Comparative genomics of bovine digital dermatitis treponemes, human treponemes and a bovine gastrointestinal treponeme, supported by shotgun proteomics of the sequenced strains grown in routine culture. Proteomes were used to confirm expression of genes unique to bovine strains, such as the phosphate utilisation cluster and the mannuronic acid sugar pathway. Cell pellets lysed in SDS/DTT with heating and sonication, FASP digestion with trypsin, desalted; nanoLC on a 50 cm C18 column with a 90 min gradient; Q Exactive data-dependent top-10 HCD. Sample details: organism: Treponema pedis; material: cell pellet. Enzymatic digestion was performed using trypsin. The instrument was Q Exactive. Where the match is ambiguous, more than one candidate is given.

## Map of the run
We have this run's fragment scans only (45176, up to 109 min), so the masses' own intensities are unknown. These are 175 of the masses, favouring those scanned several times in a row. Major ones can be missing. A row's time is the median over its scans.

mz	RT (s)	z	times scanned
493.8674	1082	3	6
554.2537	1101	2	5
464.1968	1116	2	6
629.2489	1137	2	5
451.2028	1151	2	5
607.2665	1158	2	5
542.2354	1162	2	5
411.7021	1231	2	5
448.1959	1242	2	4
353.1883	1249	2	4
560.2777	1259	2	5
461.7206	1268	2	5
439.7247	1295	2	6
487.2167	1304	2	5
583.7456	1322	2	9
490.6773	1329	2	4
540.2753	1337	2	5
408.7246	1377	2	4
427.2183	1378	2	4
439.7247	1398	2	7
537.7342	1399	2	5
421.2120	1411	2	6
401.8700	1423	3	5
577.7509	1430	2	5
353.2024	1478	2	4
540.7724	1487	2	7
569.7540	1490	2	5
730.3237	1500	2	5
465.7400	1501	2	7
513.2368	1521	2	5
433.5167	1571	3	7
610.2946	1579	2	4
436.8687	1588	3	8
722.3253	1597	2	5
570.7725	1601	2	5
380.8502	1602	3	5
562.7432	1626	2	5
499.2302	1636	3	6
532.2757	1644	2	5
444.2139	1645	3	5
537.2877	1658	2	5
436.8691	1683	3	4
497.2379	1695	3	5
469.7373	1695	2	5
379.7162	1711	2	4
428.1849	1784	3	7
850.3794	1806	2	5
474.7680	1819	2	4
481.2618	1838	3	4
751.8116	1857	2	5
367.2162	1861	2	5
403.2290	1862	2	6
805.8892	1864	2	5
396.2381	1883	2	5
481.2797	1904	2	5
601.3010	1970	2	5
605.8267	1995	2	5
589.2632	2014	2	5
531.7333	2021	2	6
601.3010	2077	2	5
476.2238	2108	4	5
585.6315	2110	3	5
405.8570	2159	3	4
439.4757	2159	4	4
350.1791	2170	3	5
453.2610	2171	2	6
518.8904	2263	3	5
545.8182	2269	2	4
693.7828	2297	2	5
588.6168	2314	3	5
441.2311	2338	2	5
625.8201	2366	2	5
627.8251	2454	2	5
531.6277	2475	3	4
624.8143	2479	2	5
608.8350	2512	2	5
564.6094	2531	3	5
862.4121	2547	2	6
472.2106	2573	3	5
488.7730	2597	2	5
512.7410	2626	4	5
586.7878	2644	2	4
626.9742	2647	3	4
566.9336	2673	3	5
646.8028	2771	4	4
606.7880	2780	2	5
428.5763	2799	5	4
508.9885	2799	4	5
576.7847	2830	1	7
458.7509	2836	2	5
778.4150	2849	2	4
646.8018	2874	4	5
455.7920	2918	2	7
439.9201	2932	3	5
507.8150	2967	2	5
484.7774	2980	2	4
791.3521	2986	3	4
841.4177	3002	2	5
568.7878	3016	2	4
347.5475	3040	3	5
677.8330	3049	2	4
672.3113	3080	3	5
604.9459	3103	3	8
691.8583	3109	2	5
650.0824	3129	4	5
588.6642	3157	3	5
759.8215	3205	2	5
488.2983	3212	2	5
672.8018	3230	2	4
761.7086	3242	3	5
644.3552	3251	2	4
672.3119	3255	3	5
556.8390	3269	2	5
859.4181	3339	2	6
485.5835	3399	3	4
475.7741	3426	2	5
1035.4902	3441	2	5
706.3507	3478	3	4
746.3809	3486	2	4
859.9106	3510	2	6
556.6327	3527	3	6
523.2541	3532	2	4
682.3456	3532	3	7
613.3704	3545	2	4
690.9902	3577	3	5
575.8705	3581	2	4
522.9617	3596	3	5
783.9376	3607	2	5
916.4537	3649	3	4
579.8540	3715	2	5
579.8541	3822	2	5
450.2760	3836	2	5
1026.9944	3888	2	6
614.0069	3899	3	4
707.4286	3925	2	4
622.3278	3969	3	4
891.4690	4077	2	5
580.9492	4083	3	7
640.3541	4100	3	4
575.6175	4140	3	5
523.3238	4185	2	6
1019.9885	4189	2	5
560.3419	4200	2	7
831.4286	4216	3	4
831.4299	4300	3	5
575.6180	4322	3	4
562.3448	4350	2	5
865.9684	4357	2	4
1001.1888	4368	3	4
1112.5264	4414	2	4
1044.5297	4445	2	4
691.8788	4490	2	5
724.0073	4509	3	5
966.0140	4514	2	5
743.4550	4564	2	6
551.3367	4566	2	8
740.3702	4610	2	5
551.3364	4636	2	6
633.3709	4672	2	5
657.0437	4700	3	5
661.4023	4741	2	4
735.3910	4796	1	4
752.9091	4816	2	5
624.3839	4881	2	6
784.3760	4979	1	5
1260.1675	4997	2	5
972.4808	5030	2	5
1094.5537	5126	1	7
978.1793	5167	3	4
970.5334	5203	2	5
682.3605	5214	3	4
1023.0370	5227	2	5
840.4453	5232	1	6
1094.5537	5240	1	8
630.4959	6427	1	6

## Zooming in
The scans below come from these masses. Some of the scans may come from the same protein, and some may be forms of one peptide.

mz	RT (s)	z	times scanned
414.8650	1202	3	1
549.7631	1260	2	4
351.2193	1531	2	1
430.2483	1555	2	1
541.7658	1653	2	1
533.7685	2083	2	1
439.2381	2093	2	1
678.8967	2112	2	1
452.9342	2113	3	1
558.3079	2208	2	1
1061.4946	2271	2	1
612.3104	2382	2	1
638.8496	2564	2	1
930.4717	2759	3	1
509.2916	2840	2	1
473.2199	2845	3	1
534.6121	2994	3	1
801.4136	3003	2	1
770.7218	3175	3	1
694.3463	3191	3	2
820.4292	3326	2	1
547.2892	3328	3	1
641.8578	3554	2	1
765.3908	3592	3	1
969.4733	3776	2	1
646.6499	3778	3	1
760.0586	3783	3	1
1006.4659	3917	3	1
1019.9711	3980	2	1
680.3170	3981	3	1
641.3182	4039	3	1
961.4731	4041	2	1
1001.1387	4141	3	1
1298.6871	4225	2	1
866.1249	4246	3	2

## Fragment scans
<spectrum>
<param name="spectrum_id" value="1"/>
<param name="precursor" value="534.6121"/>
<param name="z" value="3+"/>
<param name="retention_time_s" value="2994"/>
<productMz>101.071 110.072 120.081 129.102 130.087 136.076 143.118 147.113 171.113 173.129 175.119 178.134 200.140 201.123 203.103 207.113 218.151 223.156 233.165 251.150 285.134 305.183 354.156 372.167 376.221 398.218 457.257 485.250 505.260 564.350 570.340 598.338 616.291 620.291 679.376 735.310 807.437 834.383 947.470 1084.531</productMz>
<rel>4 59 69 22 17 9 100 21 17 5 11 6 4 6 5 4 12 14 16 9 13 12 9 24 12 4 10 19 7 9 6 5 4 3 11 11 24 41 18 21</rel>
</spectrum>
Assigned peaks:
* 147.113 = y1
* 218.151 = y2
* 305.183 = y3
* 376.221 = y4
* 505.260 = y5
* 620.291 = y6
* 735.310 = y7
* 834.383 = y8
* 947.470 = y9
* 1084.531 = y10
* 616.291 = y11++
* 171.113 = b2
* 129.102 = y1-H2O
* 130.087 = y1-NH3
* 200.140 = y2-H2O
* 201.123 = y2-NH3
* 143.118 = a2
* 223.156 = internal HI-CO
* 251.150 = internal HI
* 285.134 = internal FH
* 354.156 = internal SFH-H2O
* 372.167 = internal SFH
* 398.218 = internal FHI
* 485.250 = internal LSFH
* 110.072 = immonium H
* 120.081 = immonium F
Ranked matches: {"GLLSFHIVDDEASAK": "99%"}

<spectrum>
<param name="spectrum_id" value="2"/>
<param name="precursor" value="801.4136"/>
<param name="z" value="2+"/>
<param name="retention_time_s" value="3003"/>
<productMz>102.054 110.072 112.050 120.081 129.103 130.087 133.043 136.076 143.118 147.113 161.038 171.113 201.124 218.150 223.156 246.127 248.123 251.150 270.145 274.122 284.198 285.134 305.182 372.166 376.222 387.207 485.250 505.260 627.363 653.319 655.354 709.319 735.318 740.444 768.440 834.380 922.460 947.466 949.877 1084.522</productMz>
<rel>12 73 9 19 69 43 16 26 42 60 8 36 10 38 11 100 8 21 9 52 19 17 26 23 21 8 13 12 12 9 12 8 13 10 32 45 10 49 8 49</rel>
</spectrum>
Same neutral mass as scan 1, at another charge and at about the same time. The peaks in common include scan 1's y2, y3, y4, y5, y7, y8, y9 and y10.
Assigned peaks:
* 147.113 = y1
* 218.150 = y2
* 305.182 = y3
* 376.222 = y4
* 505.260 = y5
* 735.318 = y7
* 834.380 = y8
* 947.466 = y9
* 1084.522 = y10
* 171.113 = b2
* 284.198 = b3
* 655.354 = b6
* 768.440 = b7
* 129.103 = y1-H2O
* 130.087 = y1-NH3
* 201.124 = y2-NH3
* 143.118 = a2
* 627.363 = a6
* 740.444 = a7
* 223.156 = internal HI-CO
* 251.150 = internal HI
* 285.134 = internal FH
* 372.166 = internal SFH
* 485.250 = internal LSFH
* 102.054 = immonium E
* 110.072 = immonium H
* 120.081 = immonium F
Ranked matches: {"GLLSFHIVDDEASAK": "99%"}

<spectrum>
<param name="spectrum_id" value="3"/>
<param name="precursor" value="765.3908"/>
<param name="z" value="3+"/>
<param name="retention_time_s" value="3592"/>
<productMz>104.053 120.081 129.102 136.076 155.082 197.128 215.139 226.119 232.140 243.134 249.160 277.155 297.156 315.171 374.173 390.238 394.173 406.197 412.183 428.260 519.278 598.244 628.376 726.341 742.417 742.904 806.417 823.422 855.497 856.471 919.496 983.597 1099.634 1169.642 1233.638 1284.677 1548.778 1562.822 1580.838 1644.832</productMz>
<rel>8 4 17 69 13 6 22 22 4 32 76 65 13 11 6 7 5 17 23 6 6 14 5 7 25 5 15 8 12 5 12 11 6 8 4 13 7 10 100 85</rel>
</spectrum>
Assigned peaks:
* 232.140 = y2
* 806.417 = y7
* 919.496 = y8
* 1233.638 = y11
* 1644.832 = y16
* 277.155 = b2
* 390.238 = b3
* 519.278 = b4
* 428.260 = y4-CH4SO
* 628.376 = y6-CH4SO
* 742.417 = y7-CH4SO
* 855.497 = y8-CH4SO
* 983.597 = y9-CH4SO
* 1580.838 = y16-CH4SO
* 249.160 = a2
* 155.082 = internal PG
* 215.139 = internal IE-CO
* 226.119 = internal PGA
* 243.134 = internal IE
* 297.156 = internal PGAA
* 374.173 = internal IEM
* 406.197 = internal YIE
* 412.183 = internal PGAAD
* 104.053 = immonium M
* 136.076 = immonium Y
Ranked matches: {"IYIEMPGAADADKINSIIM[Oxidation]GR": "90%"}

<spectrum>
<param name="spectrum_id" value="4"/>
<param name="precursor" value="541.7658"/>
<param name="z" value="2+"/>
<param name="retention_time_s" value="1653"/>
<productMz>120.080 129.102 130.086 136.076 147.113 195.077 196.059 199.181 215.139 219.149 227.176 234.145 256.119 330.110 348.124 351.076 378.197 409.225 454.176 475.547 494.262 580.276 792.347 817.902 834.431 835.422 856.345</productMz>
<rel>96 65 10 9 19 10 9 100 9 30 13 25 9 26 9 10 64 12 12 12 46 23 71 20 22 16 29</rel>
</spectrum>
Assigned peaks:
* 147.113 = y1
* 234.145 = y2
* 378.197 = y4
* 580.276 = y6
* 227.176 = b2
* 129.102 = y1-H2O
* 130.086 = y1-NH3
* 199.181 = a2
* 330.110 = internal EM[Oxidation]A-H2O
* 348.124 = internal EM[Oxidation]A
Ranked matches: {"LIEM[Oxidation]AMSGSK": "98%"}

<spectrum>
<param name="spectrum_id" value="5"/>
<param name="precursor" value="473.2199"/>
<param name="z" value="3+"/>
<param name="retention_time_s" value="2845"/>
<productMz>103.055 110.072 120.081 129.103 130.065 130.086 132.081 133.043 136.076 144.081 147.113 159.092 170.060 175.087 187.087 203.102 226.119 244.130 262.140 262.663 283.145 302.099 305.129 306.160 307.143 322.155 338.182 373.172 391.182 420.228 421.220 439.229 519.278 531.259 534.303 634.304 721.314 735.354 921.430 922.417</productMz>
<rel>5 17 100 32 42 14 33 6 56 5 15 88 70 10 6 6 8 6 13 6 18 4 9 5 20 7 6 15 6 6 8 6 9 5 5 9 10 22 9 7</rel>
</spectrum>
Assigned peaks:
* 147.113 = y1
* 262.140 = y2
* 391.182 = y3
* 519.278 = y4
* 634.304 = y5
* 735.354 = y6
* 921.430 = y7
* 129.103 = y1-H2O
* 130.086 = y1-NH3
* 244.130 = y2-H2O
* 373.172 = y3-H2O
* 187.087 = y3-H2O++
* 322.155 = a2
* 531.259 = internal WTDK
* 120.081 = immonium F
* 136.076 = immonium Y
* 159.092 = immonium W
Ranked matches: {"WYFWTDKEDK": "99%"}
Apparently also in the isolation window: SLHTLFGDELC[Carbamidomethyl]K, charge 3, m/z 473.90; its peaks: y2 307.143, b3 338.182, y3 420.228, b4 439.229, y6 721.314

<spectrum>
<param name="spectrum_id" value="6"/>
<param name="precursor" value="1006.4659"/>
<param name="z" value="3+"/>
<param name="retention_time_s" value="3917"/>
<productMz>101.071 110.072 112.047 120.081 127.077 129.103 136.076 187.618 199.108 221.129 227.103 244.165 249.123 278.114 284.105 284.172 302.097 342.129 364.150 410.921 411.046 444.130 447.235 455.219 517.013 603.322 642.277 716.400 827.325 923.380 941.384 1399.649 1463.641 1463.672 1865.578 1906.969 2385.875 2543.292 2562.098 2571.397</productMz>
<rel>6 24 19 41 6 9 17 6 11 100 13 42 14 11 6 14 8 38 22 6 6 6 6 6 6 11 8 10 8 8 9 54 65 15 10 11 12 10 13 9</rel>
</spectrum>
Assigned peaks:
* 284.172 = y2
* 447.235 = y3
* 603.322 = y5
* 716.400 = y6
* 1463.672 = y12
* 249.123 = b2
* 364.150 = b3
* 827.325 = b7
* 129.103 = y1-H2O
* 923.380 = b8-NH3
* 221.129 = a2
* 199.108 = internal PE-CO
* 227.103 = internal PE
* 278.114 = internal YN
* 302.097 = internal DAD
* 342.129 = internal PED
* 110.072 = immonium H
* 120.081 = immonium F
* 136.076 = immonium Y
Ranked matches: {"TFDADYNLLDSSVIPEDC[Carbamidomethyl]M[Oxidation]VLGVYHK": "90%"}

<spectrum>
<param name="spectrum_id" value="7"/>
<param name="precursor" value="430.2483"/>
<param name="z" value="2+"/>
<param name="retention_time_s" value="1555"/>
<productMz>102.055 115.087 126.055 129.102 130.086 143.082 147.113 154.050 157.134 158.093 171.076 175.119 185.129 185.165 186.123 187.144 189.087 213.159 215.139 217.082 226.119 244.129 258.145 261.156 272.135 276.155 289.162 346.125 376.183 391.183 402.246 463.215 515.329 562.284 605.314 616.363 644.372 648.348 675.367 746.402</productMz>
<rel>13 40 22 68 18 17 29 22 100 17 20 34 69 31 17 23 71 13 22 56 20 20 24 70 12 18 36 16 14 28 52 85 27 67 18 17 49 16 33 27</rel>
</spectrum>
Assigned peaks:
* 147.113 = y1
* 261.156 = y2
* 376.183 = y3
* 463.215 = y4
* 562.284 = y5
* 675.367 = y6
* 746.402 = y7
* 185.129 = b2
* 129.102 = y1-H2O
* 130.086 = y1-NH3
* 244.129 = y2-NH3
* 157.134 = a2
Ranked matches: {"LAIVSDNK": "98%"}

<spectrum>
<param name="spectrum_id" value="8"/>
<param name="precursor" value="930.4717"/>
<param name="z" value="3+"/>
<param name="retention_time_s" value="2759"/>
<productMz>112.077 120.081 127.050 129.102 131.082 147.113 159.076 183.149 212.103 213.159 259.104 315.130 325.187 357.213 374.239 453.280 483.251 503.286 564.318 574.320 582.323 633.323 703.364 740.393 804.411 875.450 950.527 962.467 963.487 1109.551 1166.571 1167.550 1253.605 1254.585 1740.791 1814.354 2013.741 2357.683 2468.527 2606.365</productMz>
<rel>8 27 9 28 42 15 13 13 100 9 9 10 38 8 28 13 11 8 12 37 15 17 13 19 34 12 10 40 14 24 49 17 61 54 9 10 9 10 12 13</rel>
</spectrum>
Assigned peaks:
* 147.113 = y1
* 374.239 = y3
* 503.286 = y4
* 574.320 = y5
* 703.364 = y6
* 804.411 = y7
* 875.450 = y8
* 962.467 = y9
* 1109.551 = y10
* 1166.571 = y11
* 1253.605 = y12
* 159.076 = b2
* 483.251 = b5
* 740.393 = b7
* 950.527 = b9
* 129.102 = y1-H2O
* 357.213 = y3-NH3
* 131.082 = a2
* 212.103 = internal PN
* 259.104 = internal SGN
* 315.130 = internal AEN
* 325.187 = internal PNI
* 453.280 = internal PNIK
* 582.323 = internal PNIKE
* 120.081 = immonium F
Ranked matches: {"SAPNIKEPITGGSGNISGFSATEAENLK": "99%"}

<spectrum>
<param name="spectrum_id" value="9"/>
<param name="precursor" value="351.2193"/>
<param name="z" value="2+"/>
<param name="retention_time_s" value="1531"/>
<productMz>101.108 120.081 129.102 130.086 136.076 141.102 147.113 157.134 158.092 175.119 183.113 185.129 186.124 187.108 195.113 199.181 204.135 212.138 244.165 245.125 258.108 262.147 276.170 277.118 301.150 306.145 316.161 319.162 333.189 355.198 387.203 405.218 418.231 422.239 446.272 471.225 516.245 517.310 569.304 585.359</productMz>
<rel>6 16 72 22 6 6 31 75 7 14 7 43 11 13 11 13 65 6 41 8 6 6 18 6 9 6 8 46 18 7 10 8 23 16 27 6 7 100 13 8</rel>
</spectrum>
Assigned peaks:
* 175.119 = y1
* 333.189 = y3
* 446.272 = y4
* 517.310 = y5
* 185.129 = b2
* 158.092 = y1-NH3
* 245.125 = y2-NH3
* 316.161 = y3-NH3
* 157.134 = a2
Ranked matches: {"ALALASR": "98%"}

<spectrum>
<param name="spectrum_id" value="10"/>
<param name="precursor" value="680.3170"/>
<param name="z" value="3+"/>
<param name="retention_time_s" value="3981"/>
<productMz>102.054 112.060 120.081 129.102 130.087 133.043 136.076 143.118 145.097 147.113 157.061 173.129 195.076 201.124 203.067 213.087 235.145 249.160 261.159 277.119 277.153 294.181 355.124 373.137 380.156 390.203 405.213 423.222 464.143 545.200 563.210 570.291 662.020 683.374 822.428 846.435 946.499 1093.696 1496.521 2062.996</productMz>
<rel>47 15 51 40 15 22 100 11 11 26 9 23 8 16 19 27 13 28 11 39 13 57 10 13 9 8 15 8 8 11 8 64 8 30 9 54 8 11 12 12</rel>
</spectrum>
Assigned peaks:
* 147.113 = y1
* 294.181 = y2
* 423.222 = y3
* 570.291 = y4
* 683.374 = y5
* 846.435 = y6
* 203.067 = b2
* 464.143 = b4
* 563.210 = b5
* 129.102 = y1-H2O
* 130.087 = y1-NH3
* 277.153 = y2-NH3
* 405.213 = y3-H2O
* 545.200 = b5-H2O
* 173.129 = internal TV-CO
* 201.124 = internal TV
* 261.159 = internal IF
* 277.119 = internal FE
* 390.203 = internal IFE
* 102.054 = immonium E
* 120.081 = immonium F
* 133.043 = immonium C(cam)
* 136.076 = immonium Y
Ranked matches: {"SDC[Carbamidomethyl]TVETETAVYIFEFK": "99%"}

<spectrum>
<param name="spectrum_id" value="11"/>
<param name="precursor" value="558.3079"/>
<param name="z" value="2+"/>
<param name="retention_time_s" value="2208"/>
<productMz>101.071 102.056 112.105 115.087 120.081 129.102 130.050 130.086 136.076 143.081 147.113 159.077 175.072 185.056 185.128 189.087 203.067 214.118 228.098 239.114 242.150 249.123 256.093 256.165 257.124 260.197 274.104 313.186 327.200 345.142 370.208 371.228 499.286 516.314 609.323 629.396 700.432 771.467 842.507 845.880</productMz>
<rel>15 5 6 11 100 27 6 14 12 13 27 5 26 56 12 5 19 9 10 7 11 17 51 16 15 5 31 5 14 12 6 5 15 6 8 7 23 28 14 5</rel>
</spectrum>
Assigned peaks:
* 147.113 = y1
* 260.197 = y2
* 516.314 = y4
* 629.396 = y5
* 700.432 = y6
* 771.467 = y7
* 842.507 = y8
* 203.067 = b2
* 274.104 = b3
* 345.142 = b4
* 129.102 = y1-H2O
* 130.086 = y1-NH3
* 371.228 = y3-NH3
* 499.286 = y4-NH3
* 185.056 = b2-H2O
* 256.093 = b3-H2O
* 175.072 = a2
* 115.087 = internal AA-CO
* 143.081 = internal AA
* 159.077 = internal SA
* 185.128 = internal AL
* 214.118 = internal AAA
* 242.150 = internal LQ
* 256.165 = internal AAL
* 257.124 = internal QQ
* 313.186 = internal ALQ
* 327.200 = internal AAAL
* 370.208 = internal LQQ
* 101.071 = immonium Q
Ranked matches: {"DSAAAALQQIK": "99%"}

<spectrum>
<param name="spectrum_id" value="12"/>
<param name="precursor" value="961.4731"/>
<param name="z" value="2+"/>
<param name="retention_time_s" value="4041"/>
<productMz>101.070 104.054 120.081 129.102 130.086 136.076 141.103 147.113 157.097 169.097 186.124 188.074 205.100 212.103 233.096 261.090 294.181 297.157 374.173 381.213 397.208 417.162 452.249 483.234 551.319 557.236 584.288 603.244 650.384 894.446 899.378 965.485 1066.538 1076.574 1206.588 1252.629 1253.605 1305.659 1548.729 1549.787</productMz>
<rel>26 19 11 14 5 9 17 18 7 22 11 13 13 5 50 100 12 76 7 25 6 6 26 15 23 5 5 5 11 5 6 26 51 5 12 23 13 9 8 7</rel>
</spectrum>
Assigned peaks:
* 147.113 = y1
* 294.181 = y2
* 381.213 = y3
* 452.249 = y4
* 551.319 = y5
* 650.384 = y6
* 894.446 = y8
* 965.485 = y9
* 1066.538 = y10
* 1252.629 = y11
* 261.090 = b2
* 374.173 = b3
* 129.102 = y1-H2O
* 130.086 = y1-NH3
* 233.096 = a2
* 141.103 = internal PA-CO
* 169.097 = internal PA
* 297.157 = internal PAQ
* 417.162 = internal TAED
* 483.234 = internal PAQW
* 101.070 = immonium Q
* 104.054 = immonium M
* 120.081 = immonium F
Ranked matches: {"MEIPAQWTAEDVVASFK": "99%"}

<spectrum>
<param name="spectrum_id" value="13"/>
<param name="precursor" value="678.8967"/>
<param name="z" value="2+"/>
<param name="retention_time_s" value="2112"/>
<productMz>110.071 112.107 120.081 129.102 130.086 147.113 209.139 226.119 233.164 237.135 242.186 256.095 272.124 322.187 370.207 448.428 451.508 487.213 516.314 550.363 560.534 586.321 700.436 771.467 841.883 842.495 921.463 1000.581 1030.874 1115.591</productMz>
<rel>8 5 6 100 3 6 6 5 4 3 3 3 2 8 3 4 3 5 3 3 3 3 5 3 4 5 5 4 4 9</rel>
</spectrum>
Against scan 11, this peptide measures about 241.18 Da heavier. Shared peaks include that scan's y1, y4, y6, y7 and y8. Moved by the same mass: that scan's b4 to 586.321 (b6 here).
Assigned peaks:
* 147.113 = y1
* 516.314 = y4
* 700.436 = y6
* 771.467 = y7
* 842.495 = y8
* 1000.581 = y10
* 1115.591 = y11
* 242.186 = b2
* 586.321 = b6
* 129.102 = y1-H2O
* 130.086 = y1-NH3
Ranked matches: {"LKDSAAAALQQIK": "99%"}

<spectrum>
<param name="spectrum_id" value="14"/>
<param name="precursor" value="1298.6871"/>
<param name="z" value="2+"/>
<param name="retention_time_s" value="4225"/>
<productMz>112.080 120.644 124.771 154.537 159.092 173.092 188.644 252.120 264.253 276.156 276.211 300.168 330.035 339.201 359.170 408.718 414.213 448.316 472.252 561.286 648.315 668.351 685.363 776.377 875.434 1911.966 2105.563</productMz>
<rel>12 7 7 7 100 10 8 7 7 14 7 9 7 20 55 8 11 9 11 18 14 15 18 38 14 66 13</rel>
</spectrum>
Assigned peaks:
* 276.156 = y2
* 561.286 = y5
* 648.315 = y6
* 776.377 = y8
* 875.434 = y9
* 1911.966 = y18
* 173.092 = b2
* 359.170 = b3
* 472.252 = b4
* 685.363 = b6
* 668.351 = b6-NH3
* 300.168 = internal WL
* 339.201 = internal PLQ
* 414.213 = internal WLN
* 159.092 = immonium W
Ranked matches: {"TAWLNVPLQLETQQVVGASLGDEK": "90%"}

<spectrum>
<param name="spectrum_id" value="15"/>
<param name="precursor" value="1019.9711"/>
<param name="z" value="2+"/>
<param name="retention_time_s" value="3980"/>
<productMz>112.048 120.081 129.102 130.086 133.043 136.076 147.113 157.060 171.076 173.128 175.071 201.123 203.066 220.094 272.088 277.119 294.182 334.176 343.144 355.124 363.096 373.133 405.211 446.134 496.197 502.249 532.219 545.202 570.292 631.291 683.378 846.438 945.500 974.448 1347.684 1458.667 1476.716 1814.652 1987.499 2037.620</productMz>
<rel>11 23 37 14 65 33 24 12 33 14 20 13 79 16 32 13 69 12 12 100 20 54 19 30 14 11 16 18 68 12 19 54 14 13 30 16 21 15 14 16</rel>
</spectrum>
Same neutral mass as scan 10, in a different charge state and at about the same time. Recurring here: scan 10's b2, y1, y2, y4, y5 and y6.
Assigned peaks:
* 147.113 = y1
* 294.182 = y2
* 570.292 = y4
* 683.378 = y5
* 846.438 = y6
* 945.500 = y7
* 1347.684 = y11
* 1476.716 = y12
* 203.066 = b2
* 363.096 = b3
* 129.102 = y1-H2O
* 130.086 = y1-NH3
* 405.211 = y3-H2O
* 446.134 = b4-H2O
* 545.202 = b5-H2O
* 175.071 = a2
* 173.128 = internal TV-CO
* 201.123 = internal TV
* 277.119 = internal FE
* 334.176 = internal AVY
* 120.081 = immonium F
* 133.043 = immonium C(cam)
* 136.076 = immonium Y
Ranked matches: {"SDC[Carbamidomethyl]TVETETAVYIFEFK": "99%"}

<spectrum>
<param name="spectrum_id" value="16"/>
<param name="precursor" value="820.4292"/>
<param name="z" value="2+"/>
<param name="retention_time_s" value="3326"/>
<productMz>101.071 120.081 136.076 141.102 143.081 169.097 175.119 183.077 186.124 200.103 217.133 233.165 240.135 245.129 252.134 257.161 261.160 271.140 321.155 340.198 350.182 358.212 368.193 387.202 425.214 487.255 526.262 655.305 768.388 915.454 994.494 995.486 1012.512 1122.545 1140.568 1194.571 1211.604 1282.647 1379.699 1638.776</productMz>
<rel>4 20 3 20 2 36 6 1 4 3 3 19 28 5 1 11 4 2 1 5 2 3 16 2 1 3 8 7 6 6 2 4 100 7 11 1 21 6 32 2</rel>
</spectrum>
Assigned peaks:
* 175.119 = y1
* 425.214 = y3
* 526.262 = y4
* 655.305 = y5
* 768.388 = y6
* 915.454 = y7
* 1012.512 = y8
* 1140.568 = y9
* 1211.604 = y10
* 1282.647 = y11
* 1379.699 = y12
* 261.160 = b2
* 358.212 = b3
* 321.155 = y2-NH3
* 994.494 = y8-H2O
* 995.486 = y8-NH3
* 1122.545 = y9-H2O
* 1194.571 = y10-NH3
* 340.198 = b3-H2O
* 233.165 = a2
* 141.102 = internal PA-CO
* 143.081 = internal AA
* 169.097 = internal PA
* 200.103 = internal AQ
* 217.133 = internal PF-CO
* 240.135 = internal PAA
* 245.129 = internal PF
* 271.140 = internal AAQ
* 368.193 = internal PAAQ
* 487.255 = internal PFLE
* 101.071 = immonium Q
* 120.081 = immonium F
* 136.076 = immonium Y
Ranked matches: {"FIPAAQPFLETSYR": "99%"}

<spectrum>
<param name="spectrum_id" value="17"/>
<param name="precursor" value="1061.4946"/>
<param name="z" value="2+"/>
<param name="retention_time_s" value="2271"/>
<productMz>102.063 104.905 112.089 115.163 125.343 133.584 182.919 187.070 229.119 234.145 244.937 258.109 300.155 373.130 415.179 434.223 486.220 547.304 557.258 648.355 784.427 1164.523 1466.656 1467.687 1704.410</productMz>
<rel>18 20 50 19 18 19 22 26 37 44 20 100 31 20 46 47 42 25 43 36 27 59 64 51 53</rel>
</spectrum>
Assigned peaks:
* 234.145 = y2
* 434.223 = y4
* 547.304 = y5
* 648.355 = y6
* 1164.523 = y11
* 1466.656 = y14
* 187.070 = b2
* 300.155 = b3
* 415.179 = b4
* 486.220 = b5
* 557.258 = b6
* 229.119 = internal DL
* 258.109 = internal DAA
Ranked matches: {"ADLDAAVSSQGESNETLAESK": "99%"}

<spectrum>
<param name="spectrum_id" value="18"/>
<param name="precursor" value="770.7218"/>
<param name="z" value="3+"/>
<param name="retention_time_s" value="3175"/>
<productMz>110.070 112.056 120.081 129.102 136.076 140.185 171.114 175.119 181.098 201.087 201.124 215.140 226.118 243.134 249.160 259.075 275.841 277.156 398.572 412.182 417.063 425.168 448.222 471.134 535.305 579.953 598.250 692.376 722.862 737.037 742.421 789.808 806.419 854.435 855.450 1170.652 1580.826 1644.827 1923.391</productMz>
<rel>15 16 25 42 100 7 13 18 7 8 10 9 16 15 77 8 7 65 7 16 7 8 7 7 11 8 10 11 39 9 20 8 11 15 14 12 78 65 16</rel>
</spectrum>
Compared with scan 3, the neutral mass is about 15.99 Da heavier. Recurring here: scan 3's b2, y7 and y16.
Assigned peaks:
* 175.119 = y1
* 692.376 = y6
* 806.419 = y7
* 1644.827 = y16
* 277.156 = b2
* 742.421 = y7-CH4SO
* 249.160 = a2
* 201.124 = internal SI
* 215.140 = internal IE-CO
* 226.118 = internal PGA
* 243.134 = internal IE
* 412.182 = internal PGAAD
* 136.076 = immonium Y
Ranked matches: {"IYIEM[Oxidation]PGAADADKINSIIM[Oxidation]GR": "90%"}

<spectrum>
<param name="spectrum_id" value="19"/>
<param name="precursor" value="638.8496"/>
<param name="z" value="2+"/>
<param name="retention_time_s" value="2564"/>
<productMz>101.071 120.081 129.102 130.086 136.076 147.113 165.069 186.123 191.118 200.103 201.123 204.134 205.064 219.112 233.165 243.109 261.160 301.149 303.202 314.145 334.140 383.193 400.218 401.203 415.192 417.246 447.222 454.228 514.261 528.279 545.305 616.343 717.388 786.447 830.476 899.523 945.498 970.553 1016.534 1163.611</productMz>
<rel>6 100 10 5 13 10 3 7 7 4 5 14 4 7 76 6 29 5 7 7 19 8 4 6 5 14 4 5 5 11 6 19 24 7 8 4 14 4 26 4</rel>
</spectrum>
Assigned peaks:
* 147.113 = y1
* 204.134 = y2
* 303.202 = y3
* 417.246 = y4
* 545.305 = y5
* 616.343 = y6
* 717.388 = y7
* 830.476 = y8
* 945.498 = y9
* 1016.534 = y10
* 1163.611 = y11
* 261.160 = b2
* 447.222 = b4
* 129.102 = y1-H2O
* 130.086 = y1-NH3
* 186.123 = y2-H2O
* 400.218 = y4-NH3
* 528.279 = y5-NH3
* 233.165 = a2
* 191.118 = internal FA-CO
* 200.103 = internal AQ
* 219.112 = internal FA
* 243.109 = internal QN
* 301.149 = internal TAQ
* 314.145 = internal AQN
* 334.140 = internal FAD
* 401.203 = internal ADLT
* 415.192 = internal TAQN
* 101.071 = immonium Q
* 120.081 = immonium F
Ranked matches: {"IFADLTAQNVGK": "99%"}

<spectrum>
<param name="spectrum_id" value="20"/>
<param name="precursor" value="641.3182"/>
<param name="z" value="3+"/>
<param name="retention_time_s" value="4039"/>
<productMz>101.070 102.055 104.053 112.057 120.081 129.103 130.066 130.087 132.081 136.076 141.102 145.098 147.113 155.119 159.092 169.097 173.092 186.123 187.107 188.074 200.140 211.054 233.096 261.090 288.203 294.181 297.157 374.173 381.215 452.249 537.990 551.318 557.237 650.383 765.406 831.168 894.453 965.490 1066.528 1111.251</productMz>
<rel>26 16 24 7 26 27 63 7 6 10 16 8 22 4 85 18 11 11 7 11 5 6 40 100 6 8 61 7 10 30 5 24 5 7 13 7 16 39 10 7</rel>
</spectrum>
Same neutral mass as scan 12, at another charge and at about the same time. Recurring here: scan 12's y2, y3, y4, y5, y6, y8, y9 and y10.
Assigned peaks:
* 147.113 = y1
* 294.181 = y2
* 381.215 = y3
* 452.249 = y4
* 551.318 = y5
* 650.383 = y6
* 765.406 = y7
* 894.453 = y8
* 965.490 = y9
* 1066.528 = y10
* 261.090 = b2
* 374.173 = b3
* 129.103 = y1-H2O
* 130.087 = y1-NH3
* 233.096 = a2
* 141.102 = internal PA-CO
* 145.098 = internal TA-CO
* 169.097 = internal PA
* 173.092 = internal TA
* 297.157 = internal PAQ
* 101.070 = immonium Q
* 102.055 = immonium E
* 104.053 = immonium M
* 120.081 = immonium F
* 159.092 = immonium W
Ranked matches: {"MEIPAQWTAEDVVASFK": "99%"}

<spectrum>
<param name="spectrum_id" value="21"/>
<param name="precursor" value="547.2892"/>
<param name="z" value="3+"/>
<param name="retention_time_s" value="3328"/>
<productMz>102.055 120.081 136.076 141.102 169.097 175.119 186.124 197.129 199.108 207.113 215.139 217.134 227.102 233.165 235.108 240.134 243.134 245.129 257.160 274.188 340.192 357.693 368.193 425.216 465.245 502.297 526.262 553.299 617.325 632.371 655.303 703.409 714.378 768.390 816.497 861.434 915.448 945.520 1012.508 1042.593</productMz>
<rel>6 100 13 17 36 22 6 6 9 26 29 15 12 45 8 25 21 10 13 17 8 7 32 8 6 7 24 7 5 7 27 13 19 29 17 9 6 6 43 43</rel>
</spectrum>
The same neutral mass as scan 16, in a different charge state and at about the same time. Recurring here: scan 16's y1, y3, y4, y5, y6, y7 and y8.
Assigned peaks:
* 175.119 = y1
* 425.216 = y3
* 526.262 = y4
* 655.303 = y5
* 768.390 = y6
* 915.448 = y7
* 1012.508 = y8
* 233.165 = a2
* 141.102 = internal PA-CO
* 169.097 = internal PA
* 217.134 = internal PF-CO
* 240.134 = internal PAA
* 245.129 = internal PF
* 368.193 = internal PAAQ
* 465.245 = internal PAAQP
* 102.055 = immonium E
* 120.081 = immonium F
* 136.076 = immonium Y
Ranked matches: {"FIPAAQPFLETSYR": "99%"}
Apparently also in the isolation window: ELLEIPELAESIKR, charge 3, m/z 547.31; its peaks: b2 243.134, y5 632.371, y6 703.409, y7 816.497, y9 1042.593

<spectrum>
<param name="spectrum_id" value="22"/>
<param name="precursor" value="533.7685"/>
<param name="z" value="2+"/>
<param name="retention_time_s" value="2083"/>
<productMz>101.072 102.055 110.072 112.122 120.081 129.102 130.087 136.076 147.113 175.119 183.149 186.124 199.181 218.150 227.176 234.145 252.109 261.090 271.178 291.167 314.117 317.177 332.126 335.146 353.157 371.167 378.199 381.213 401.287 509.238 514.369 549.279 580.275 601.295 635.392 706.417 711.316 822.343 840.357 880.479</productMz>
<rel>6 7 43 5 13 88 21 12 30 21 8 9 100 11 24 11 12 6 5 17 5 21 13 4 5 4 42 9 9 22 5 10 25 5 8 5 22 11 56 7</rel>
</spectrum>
Against scan 4, this peptide measures about 15.99 Da lighter. Shared peaks include that scan's b2, y1, y2, y4 and y6.
Assigned peaks:
* 147.113 = y1
* 234.145 = y2
* 291.167 = y3
* 378.199 = y4
* 509.238 = y5
* 580.275 = y6
* 711.316 = y7
* 840.357 = y8
* 227.176 = b2
* 129.102 = y1-H2O
* 130.087 = y1-NH3
* 822.343 = y8-H2O
* 199.181 = a2
* 261.090 = internal EM
* 314.117 = internal EMA-H2O
* 332.126 = internal EMA
* 102.055 = immonium E
Ranked matches: {"LIEMAMSGSK": "99%"}

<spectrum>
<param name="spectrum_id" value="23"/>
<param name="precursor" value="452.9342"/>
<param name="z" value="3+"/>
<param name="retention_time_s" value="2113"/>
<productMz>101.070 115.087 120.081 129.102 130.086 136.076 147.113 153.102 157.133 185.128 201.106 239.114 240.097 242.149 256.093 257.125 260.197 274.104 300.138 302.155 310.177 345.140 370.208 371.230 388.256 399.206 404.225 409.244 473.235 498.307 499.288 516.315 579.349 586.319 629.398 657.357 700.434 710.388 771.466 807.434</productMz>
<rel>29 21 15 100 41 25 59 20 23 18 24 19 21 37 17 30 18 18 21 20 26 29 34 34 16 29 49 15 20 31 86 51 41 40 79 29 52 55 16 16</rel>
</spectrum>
The same neutral mass as scan 13, at another charge and at about the same time. The peaks in common include that scan's b6, y1, y4, y6 and y7.
Assigned peaks:
* 147.113 = y1
* 260.197 = y2
* 388.256 = y3
* 516.315 = y4
* 629.398 = y5
* 700.434 = y6
* 771.466 = y7
* 586.319 = b6
* 657.357 = b7
* 129.102 = y1-H2O
* 130.086 = y1-NH3
* 371.230 = y3-NH3
* 498.307 = y4-H2O
* 499.288 = y4-NH3
* 710.388 = b8-H2O
* 157.133 = internal AL-CO
* 185.128 = internal AL
* 242.149 = internal LQ
* 256.093 = internal DSA-H2O
* 257.125 = internal QQ
* 274.104 = internal DSA
* 345.140 = internal DSAA
* 370.208 = internal LQQ
* 101.070 = immonium Q
Ranked matches: {"LKDSAAAALQQIK": "99%"}

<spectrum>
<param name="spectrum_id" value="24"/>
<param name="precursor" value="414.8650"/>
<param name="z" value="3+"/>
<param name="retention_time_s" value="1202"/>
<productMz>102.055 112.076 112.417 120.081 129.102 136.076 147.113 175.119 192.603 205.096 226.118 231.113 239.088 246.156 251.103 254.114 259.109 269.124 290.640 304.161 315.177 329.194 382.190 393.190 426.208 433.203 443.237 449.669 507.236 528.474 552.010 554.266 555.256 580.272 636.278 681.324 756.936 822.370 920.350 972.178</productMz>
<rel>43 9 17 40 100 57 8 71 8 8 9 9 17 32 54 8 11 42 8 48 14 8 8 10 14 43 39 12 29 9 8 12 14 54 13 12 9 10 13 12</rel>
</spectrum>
Assigned peaks:
* 175.119 = y1
* 246.156 = y2
* 393.190 = y3
* 507.236 = y4
* 636.278 = y5
* 304.161 = b5++
* 329.194 = y3-CH4SO
* 443.237 = y4-CH4SO
* 822.370 = y7-CH4SO
* 102.055 = immonium E
* 136.076 = immonium Y
Ranked matches: {"IKDYSENM[Oxidation]AR": "99%"}

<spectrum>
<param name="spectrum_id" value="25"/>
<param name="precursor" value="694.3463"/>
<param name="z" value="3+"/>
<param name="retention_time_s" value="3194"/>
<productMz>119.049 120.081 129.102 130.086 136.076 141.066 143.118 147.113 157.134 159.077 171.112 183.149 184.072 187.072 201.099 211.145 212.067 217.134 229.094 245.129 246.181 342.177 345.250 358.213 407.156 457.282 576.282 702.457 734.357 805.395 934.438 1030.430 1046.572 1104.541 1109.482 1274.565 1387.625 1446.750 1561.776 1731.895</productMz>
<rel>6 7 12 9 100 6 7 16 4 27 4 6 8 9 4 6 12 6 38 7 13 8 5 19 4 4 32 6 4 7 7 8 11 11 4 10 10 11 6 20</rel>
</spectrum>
Assigned peaks:
* 147.113 = y1
* 246.181 = y2
* 345.250 = y3
* 702.457 = y6
* 1446.750 = y12
* 1561.776 = y13
* 1731.895 = y15
* 187.072 = b2
* 407.156 = b4
* 129.102 = y1-H2O
* 130.086 = y1-NH3
* 159.077 = a2
* 143.118 = internal GI-CO
* 171.112 = internal GI
* 217.134 = internal PF-CO
* 245.129 = internal PF
* 358.213 = internal PFL
* 457.282 = internal PFLV
* 120.081 = immonium F
* 136.076 = immonium Y
Ranked matches: {"DAYGIDERDENTPFLVVK": "99%"}

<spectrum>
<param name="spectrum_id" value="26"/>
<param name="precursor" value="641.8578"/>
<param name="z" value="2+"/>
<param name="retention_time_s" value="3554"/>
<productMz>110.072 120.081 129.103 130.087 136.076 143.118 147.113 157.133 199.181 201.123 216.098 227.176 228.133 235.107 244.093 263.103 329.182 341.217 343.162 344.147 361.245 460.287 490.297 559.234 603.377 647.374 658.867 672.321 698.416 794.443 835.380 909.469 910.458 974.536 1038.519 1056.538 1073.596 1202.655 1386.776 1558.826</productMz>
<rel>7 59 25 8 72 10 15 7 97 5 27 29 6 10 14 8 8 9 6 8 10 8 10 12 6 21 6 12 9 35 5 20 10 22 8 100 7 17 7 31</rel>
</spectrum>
Assigned peaks:
* 147.113 = y1
* 361.245 = y3
* 647.374 = y6
* 794.443 = y7
* 909.469 = y8
* 1056.538 = y9
* 227.176 = b2
* 129.103 = y1-H2O
* 130.087 = y1-NH3
* 1038.519 = y9-H2O
* 199.181 = a2
* 235.107 = internal FD-CO
* 263.103 = internal FD
* 120.081 = immonium F
Ranked matches: {"LIFDFGTQTLK": "99%"}
Apparently also in the isolation window: TNIDDIYAVGDAIEVSHFITNKK, charge 4, m/z 641.58; its peaks: b2 216.098, b3 329.182, y4 490.297, b5 559.234, b6 672.321, b7 835.380, y10 1202.655, y12 1386.776, y14 1558.826

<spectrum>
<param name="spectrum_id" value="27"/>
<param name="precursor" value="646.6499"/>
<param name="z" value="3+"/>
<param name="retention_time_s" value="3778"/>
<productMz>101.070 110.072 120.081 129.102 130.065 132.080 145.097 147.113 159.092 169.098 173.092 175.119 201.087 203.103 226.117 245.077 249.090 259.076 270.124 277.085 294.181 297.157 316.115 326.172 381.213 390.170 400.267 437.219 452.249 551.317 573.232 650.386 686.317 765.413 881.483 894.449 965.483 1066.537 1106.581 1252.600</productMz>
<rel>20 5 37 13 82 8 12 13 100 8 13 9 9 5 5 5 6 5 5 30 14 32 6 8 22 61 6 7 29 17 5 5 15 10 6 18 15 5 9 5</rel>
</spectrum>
Compared with scan 20, the neutral mass is about 16.00 Da heavier. Recurring here: that scan's y3, y4, y5, y6, y7, y8, y9 and y10. Moved by the same mass: scan 20's b2 to 277.085, b3 to 390.170.
Assigned peaks:
* 147.113 = y1
* 294.181 = y2
* 381.213 = y3
* 452.249 = y4
* 551.317 = y5
* 650.386 = y6
* 765.413 = y7
* 894.449 = y8
* 965.483 = y9
* 1066.537 = y10
* 277.085 = b2
* 390.170 = b3
* 686.317 = b6
* 129.102 = y1-H2O
* 259.076 = b2-H2O
* 326.172 = b3-CH4SO
* 249.090 = a2
* 145.097 = internal TA-CO
* 169.098 = internal PA
* 173.092 = internal TA
* 201.087 = internal AE
* 245.077 = internal ED
* 297.157 = internal PAQ
* 316.115 = internal AED
* 101.070 = immonium Q
* 120.081 = immonium F
* 159.092 = immonium W
Ranked matches: {"M[Oxidation]EIPAQWTAEDVVASFK": "99%"}

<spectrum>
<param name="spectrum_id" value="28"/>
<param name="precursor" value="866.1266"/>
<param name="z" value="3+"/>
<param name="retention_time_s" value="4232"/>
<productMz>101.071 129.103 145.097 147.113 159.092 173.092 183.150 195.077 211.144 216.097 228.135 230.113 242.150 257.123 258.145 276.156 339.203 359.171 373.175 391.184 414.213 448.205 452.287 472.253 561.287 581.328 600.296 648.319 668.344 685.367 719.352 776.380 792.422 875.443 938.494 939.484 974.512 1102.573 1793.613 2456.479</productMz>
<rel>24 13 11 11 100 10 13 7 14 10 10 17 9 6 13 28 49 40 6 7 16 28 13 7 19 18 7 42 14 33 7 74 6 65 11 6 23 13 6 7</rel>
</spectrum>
The same neutral mass as scan 14, at another charge and at about the same time. Shared peaks include that scan's b3, b4, b6, y2, y5, y6, y8 and y9.
Assigned peaks:
* 147.113 = y1
* 276.156 = y2
* 391.184 = y3
* 448.205 = y4
* 561.287 = y5
* 648.319 = y6
* 719.352 = y7
* 776.380 = y8
* 875.443 = y9
* 974.512 = y10
* 1102.573 = y11
* 173.092 = b2
* 359.171 = b3
* 472.253 = b4
* 685.367 = b6
* 129.103 = y1-H2O
* 258.145 = y2-H2O
* 373.175 = y3-H2O
* 668.344 = b6-NH3
* 145.097 = a2
* 183.150 = internal PL-CO
* 211.144 = internal PL
* 216.097 = internal GAS
* 228.135 = internal LN
* 230.113 = internal TQ
* 242.150 = internal LQ
* 257.123 = internal QQ
* 339.203 = internal PLQ
* 414.213 = internal WLN
* 452.287 = internal PLQL
* 581.328 = internal PLQLE
* 101.071 = immonium Q
* 159.092 = immonium W
Ranked matches: {"TAWLNVPLQLETQQVVGASLGDEK": "99%"}

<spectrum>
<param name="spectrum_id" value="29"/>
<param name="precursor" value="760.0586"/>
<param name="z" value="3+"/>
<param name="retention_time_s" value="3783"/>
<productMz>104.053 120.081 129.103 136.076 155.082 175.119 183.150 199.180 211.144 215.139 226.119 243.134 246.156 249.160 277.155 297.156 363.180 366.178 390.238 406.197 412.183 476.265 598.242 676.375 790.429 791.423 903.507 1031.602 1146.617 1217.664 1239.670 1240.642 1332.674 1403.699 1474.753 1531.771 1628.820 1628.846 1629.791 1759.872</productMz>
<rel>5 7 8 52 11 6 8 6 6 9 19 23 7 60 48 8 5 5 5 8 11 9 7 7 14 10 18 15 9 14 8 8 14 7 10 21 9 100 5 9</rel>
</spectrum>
Relative to scan 3, the neutral mass is about 16.00 Da lighter. Recurring here: that scan's b2 and b3. Shifted by that mass: that scan's y7 to 790.429, y8 to 903.507, y11 to 1217.664, y16 to 1628.846.
Assigned peaks:
* 175.119 = y1
* 363.180 = y3
* 476.265 = y4
* 676.375 = y6
* 790.429 = y7
* 903.507 = y8
* 1031.602 = y9
* 1146.617 = y10
* 1217.664 = y11
* 1332.674 = y12
* 1474.753 = y14
* 1531.771 = y15
* 1628.846 = y16
* 1759.872 = y17
* 277.155 = b2
* 390.238 = b3
* 249.160 = a2
* 155.082 = internal PG
* 215.139 = internal IE-CO
* 226.119 = internal PGA
* 243.134 = internal IE
* 297.156 = internal PGAA
* 406.197 = internal YIE
* 412.183 = internal PGAAD
* 104.053 = immonium M
* 136.076 = immonium Y
Ranked matches: {"IYIEMPGAADADKINSIIMGR": "99%"}

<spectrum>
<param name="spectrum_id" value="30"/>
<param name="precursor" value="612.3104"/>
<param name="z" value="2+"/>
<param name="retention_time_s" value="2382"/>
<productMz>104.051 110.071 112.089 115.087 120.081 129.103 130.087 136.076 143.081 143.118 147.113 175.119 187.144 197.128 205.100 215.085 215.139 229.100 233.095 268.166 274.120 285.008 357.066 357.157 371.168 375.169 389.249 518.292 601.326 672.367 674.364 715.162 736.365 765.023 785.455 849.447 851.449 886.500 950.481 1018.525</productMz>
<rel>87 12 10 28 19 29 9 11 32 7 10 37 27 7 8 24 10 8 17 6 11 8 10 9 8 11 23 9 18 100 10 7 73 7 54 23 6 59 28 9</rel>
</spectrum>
Assigned peaks:
* 175.119 = y1
* 389.249 = y3
* 518.292 = y4
* 736.365 = y6
* 849.447 = y7
* 143.081 = b2
* 274.120 = b3
* 375.169 = b4
* 601.326 = y5-CH4SO
* 672.367 = y6-CH4SO
* 785.455 = y7-CH4SO
* 886.500 = y8-CH4SO
* 357.157 = b4-H2O
* 115.087 = a2
* 187.144 = internal TL-CO
* 197.128 = internal TL-H2O
* 205.100 = internal MT-CO
* 215.085 = internal MT-H2O
* 215.139 = internal TL
* 233.095 = internal MT
* 104.051 = immonium M
Ranked matches: {"AAMTLAM[Oxidation]ETLR": "99%"}

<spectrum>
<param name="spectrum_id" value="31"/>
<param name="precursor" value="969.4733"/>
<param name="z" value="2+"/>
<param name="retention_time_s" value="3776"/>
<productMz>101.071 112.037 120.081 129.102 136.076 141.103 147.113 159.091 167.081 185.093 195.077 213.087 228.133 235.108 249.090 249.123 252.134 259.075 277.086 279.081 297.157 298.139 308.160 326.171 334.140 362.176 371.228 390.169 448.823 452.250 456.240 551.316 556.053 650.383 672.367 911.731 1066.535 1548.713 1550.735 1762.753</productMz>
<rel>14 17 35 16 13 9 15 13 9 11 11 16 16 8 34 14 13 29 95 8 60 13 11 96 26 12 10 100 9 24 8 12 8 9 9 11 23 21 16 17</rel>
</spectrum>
The same neutral mass as scan 27, in a different charge state and at about the same time. The peaks in common include scan 27's b2, b3, y1, y4, y5, y6 and y10.
Assigned peaks:
* 147.113 = y1
* 452.250 = y4
* 551.316 = y5
* 650.383 = y6
* 1066.535 = y10
* 277.086 = b2
* 390.169 = b3
* 129.102 = y1-H2O
* 213.087 = b2-CH4SO
* 259.075 = b2-H2O
* 326.171 = b3-CH4SO
* 249.090 = a2
* 362.176 = a3
* 235.108 = internal SF
* 297.157 = internal PAQ
* 101.071 = immonium Q
* 120.081 = immonium F
* 159.091 = immonium W
Ranked matches: {"M[Oxidation]EIPAQWTAEDVVASFK": "90%"}

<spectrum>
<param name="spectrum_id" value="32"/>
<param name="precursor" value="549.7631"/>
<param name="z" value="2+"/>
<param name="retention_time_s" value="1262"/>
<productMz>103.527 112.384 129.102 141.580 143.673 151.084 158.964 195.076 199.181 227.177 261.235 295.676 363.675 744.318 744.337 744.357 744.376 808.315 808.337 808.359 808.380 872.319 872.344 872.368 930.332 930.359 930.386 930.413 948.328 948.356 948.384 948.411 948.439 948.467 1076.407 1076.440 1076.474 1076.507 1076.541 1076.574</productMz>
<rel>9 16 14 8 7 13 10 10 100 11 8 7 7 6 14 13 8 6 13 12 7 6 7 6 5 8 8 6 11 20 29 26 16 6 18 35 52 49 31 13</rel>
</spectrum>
Assigned peaks:
* 872.344 = y8
* 227.177 = b2
* 808.359 = b7
* 129.102 = y1-H2O
* 744.357 = b7-CH4SO
* 199.181 = a2
Ranked matches: {"LIEM[Oxidation]AM[Oxidation]SGSK": "60%"}

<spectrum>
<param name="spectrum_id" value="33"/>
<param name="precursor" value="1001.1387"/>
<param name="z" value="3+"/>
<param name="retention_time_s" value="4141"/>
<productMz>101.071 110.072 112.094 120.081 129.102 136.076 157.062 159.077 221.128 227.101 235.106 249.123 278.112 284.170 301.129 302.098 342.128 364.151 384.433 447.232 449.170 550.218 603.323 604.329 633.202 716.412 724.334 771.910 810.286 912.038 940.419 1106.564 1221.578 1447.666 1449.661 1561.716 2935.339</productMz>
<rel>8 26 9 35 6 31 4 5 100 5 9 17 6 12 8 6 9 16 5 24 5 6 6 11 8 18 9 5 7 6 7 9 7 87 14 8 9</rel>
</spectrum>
Compared with scan 6, the neutral mass is about 15.98 Da lighter. The peaks in common include scan 6's b2, b3, y2, y3, y5 and y6. Shifted by that mass: that scan's y12 to 1447.666.
Assigned peaks:
* 284.170 = y2
* 447.232 = y3
* 603.323 = y5
* 716.412 = y6
* 1106.564 = y9
* 1221.578 = y10
* 1447.666 = y12
* 724.334 = y12++
* 249.123 = b2
* 364.151 = b3
* 550.218 = b5
* 940.419 = b8
* 129.102 = y1-H2O
* 810.286 = b7-NH3
* 221.128 = a2
* 227.101 = internal PE
* 278.112 = internal YN
* 301.129 = internal YH
* 302.098 = internal DAD
* 342.128 = internal PED
* 449.170 = internal FDAD
* 633.202 = internal PEDC[Carbamidomethyl]M
* 110.072 = immonium H
* 120.081 = immonium F
* 136.076 = immonium Y
Ranked matches: {"TFDADYNLLDSSVIPEDC[Carbamidomethyl]MVLGVYHK": "90%"}

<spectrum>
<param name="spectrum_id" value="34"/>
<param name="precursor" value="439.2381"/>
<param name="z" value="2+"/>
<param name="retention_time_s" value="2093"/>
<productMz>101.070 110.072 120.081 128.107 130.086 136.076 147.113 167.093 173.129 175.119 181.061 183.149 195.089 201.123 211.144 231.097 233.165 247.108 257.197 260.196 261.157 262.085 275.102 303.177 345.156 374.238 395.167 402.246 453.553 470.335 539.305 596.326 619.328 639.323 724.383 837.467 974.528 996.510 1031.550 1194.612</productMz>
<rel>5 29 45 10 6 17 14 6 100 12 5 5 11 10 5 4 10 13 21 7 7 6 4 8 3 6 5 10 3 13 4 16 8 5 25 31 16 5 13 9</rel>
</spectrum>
Assigned peaks:
* 147.113 = y1
* 260.196 = y2
* 470.335 = y4
* 130.086 = y1-NH3
* 275.102 = b2-H2O
* 136.076 = immonium Y
Ranked matches: {"EYDPLIK": "65%"}
Apparently also in the isolation window: SIVNM[Oxidation]YGHLQGHVQR, charge 4, m/z 439.48; its peaks: y1 175.119, b2 201.123, y2 303.177, y3 402.246, y4 539.305, y5 596.326, y6 724.383, y7 837.467, y8 974.528, y9 1031.550, y10 1194.612

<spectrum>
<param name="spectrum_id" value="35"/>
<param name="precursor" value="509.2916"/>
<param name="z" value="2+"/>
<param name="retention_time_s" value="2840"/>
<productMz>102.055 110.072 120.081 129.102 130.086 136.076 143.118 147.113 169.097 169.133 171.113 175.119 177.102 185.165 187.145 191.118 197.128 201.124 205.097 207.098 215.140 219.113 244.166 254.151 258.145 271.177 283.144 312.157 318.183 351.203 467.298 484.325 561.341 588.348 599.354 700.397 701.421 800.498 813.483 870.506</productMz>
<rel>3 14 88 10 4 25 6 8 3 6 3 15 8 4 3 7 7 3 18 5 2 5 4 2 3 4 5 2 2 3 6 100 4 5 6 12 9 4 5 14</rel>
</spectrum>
Assigned peaks:
* 175.119 = y1
* 484.325 = y4
* 599.354 = y5
* 700.397 = y6
* 813.483 = y7
* 870.506 = y8
* 205.097 = b2
* 318.183 = b3
* 271.177 = y2-NH3
* 467.298 = y4-NH3
* 177.102 = a2
* 143.118 = internal GL-CO
* 169.133 = internal PV-CO
* 171.113 = internal GL
* 187.145 = internal LT-CO
* 197.128 = internal PV
* 215.140 = internal LT
* 312.157 = internal DPV
* 120.081 = immonium F
Ranked matches: {"FGLTDPVIR": "99%"}

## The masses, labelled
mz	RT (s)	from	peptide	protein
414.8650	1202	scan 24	IKDYSENM[Oxidation]AR	secD
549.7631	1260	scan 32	LIEM[Oxidation]AM[Oxidation]SGSK (uncertain)	secD, if the peptide is right
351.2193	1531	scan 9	ALALASR	secD
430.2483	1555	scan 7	LAIVSDNK	secD
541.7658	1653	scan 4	LIEM[Oxidation]AMSGSK	secD
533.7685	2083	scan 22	LIEMAMSGSK	secD
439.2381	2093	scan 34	EYDPLIK (uncertain)	secD, if the peptide is right
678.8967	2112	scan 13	LKDSAAAALQQIK	ATPase AAA (S5ZR49)
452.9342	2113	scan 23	LKDSAAAALQQIK	ATPase AAA (S5ZR49)
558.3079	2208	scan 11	DSAAAALQQIK	ATPase AAA (S5ZR49)
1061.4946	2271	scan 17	ADLDAAVSSQGESNETLAESK	secD
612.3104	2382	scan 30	AAMTLAM[Oxidation]ETLR	secD
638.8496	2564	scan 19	IFADLTAQNVGK	secD
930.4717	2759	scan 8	SAPNIKEPITGGSGNISGFSATEAENLK	secD
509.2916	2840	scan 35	FGLTDPVIR	secD
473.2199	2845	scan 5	WYFWTDKEDK	secD
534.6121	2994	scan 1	GLLSFHIVDDEASAK	secD
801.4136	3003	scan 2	GLLSFHIVDDEASAK	secD
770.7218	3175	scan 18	IYIEM[Oxidation]PGAADADKINSIIM[Oxidation]GR	secD
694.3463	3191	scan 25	DAYGIDERDENTPFLVVK	secD
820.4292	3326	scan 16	FIPAAQPFLETSYR	secD
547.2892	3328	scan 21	FIPAAQPFLETSYR	secD
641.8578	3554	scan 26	LIFDFGTQTLK	secD
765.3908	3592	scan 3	IYIEMPGAADADKINSIIM[Oxidation]GR	secD
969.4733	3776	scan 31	M[Oxidation]EIPAQWTAEDVVASFK	secD
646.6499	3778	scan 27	M[Oxidation]EIPAQWTAEDVVASFK	secD
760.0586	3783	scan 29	IYIEMPGAADADKINSIIMGR	secD
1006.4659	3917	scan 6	TFDADYNLLDSSVIPEDC[Carbamidomethyl]M[Oxidation]VLGVYHK	secD
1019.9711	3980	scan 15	SDC[Carbamidomethyl]TVETETAVYIFEFK	ATPase AAA (S5ZR49)
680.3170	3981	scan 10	SDC[Carbamidomethyl]TVETETAVYIFEFK	ATPase AAA (S5ZR49)
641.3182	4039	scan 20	MEIPAQWTAEDVVASFK	secD
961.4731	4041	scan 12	MEIPAQWTAEDVVASFK	secD
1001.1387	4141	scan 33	TFDADYNLLDSSVIPEDC[Carbamidomethyl]MVLGVYHK	secD
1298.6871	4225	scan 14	TAWLNVPLQLETQQVVGASLGDEK	secD
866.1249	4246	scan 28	TAWLNVPLQLETQQVVGASLGDEK	secD

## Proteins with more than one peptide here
- Scans 1, 2, 3, 4, 5, 6, 7, 8, 9, 12, 14, 16, 17, 18, 19, 20, 21, 22, 24, 25, 26, 27, 28, 29, 30, 31, 33 and 35: 18 peptides of Protein translocase subunit SecD (secD, S5ZWP1, Treponema pedis). These scans cover residues 27-43, 46-55, 61-70, 93-109, 116-129, 159-179, 181-191, 197-205, 212-247, 259-302, 339-350, 352-359, 362-389, 394-417 and 566-576 of its 590 residues. Scans 32 and 34 may belong here too.
- Scans 10, 11, 13, 15 and 23: 3 peptides of ATPase AAA (TPE_2685, S5ZR49, Treponema pedis). These scans cover residues 465-494 of its 531 residues.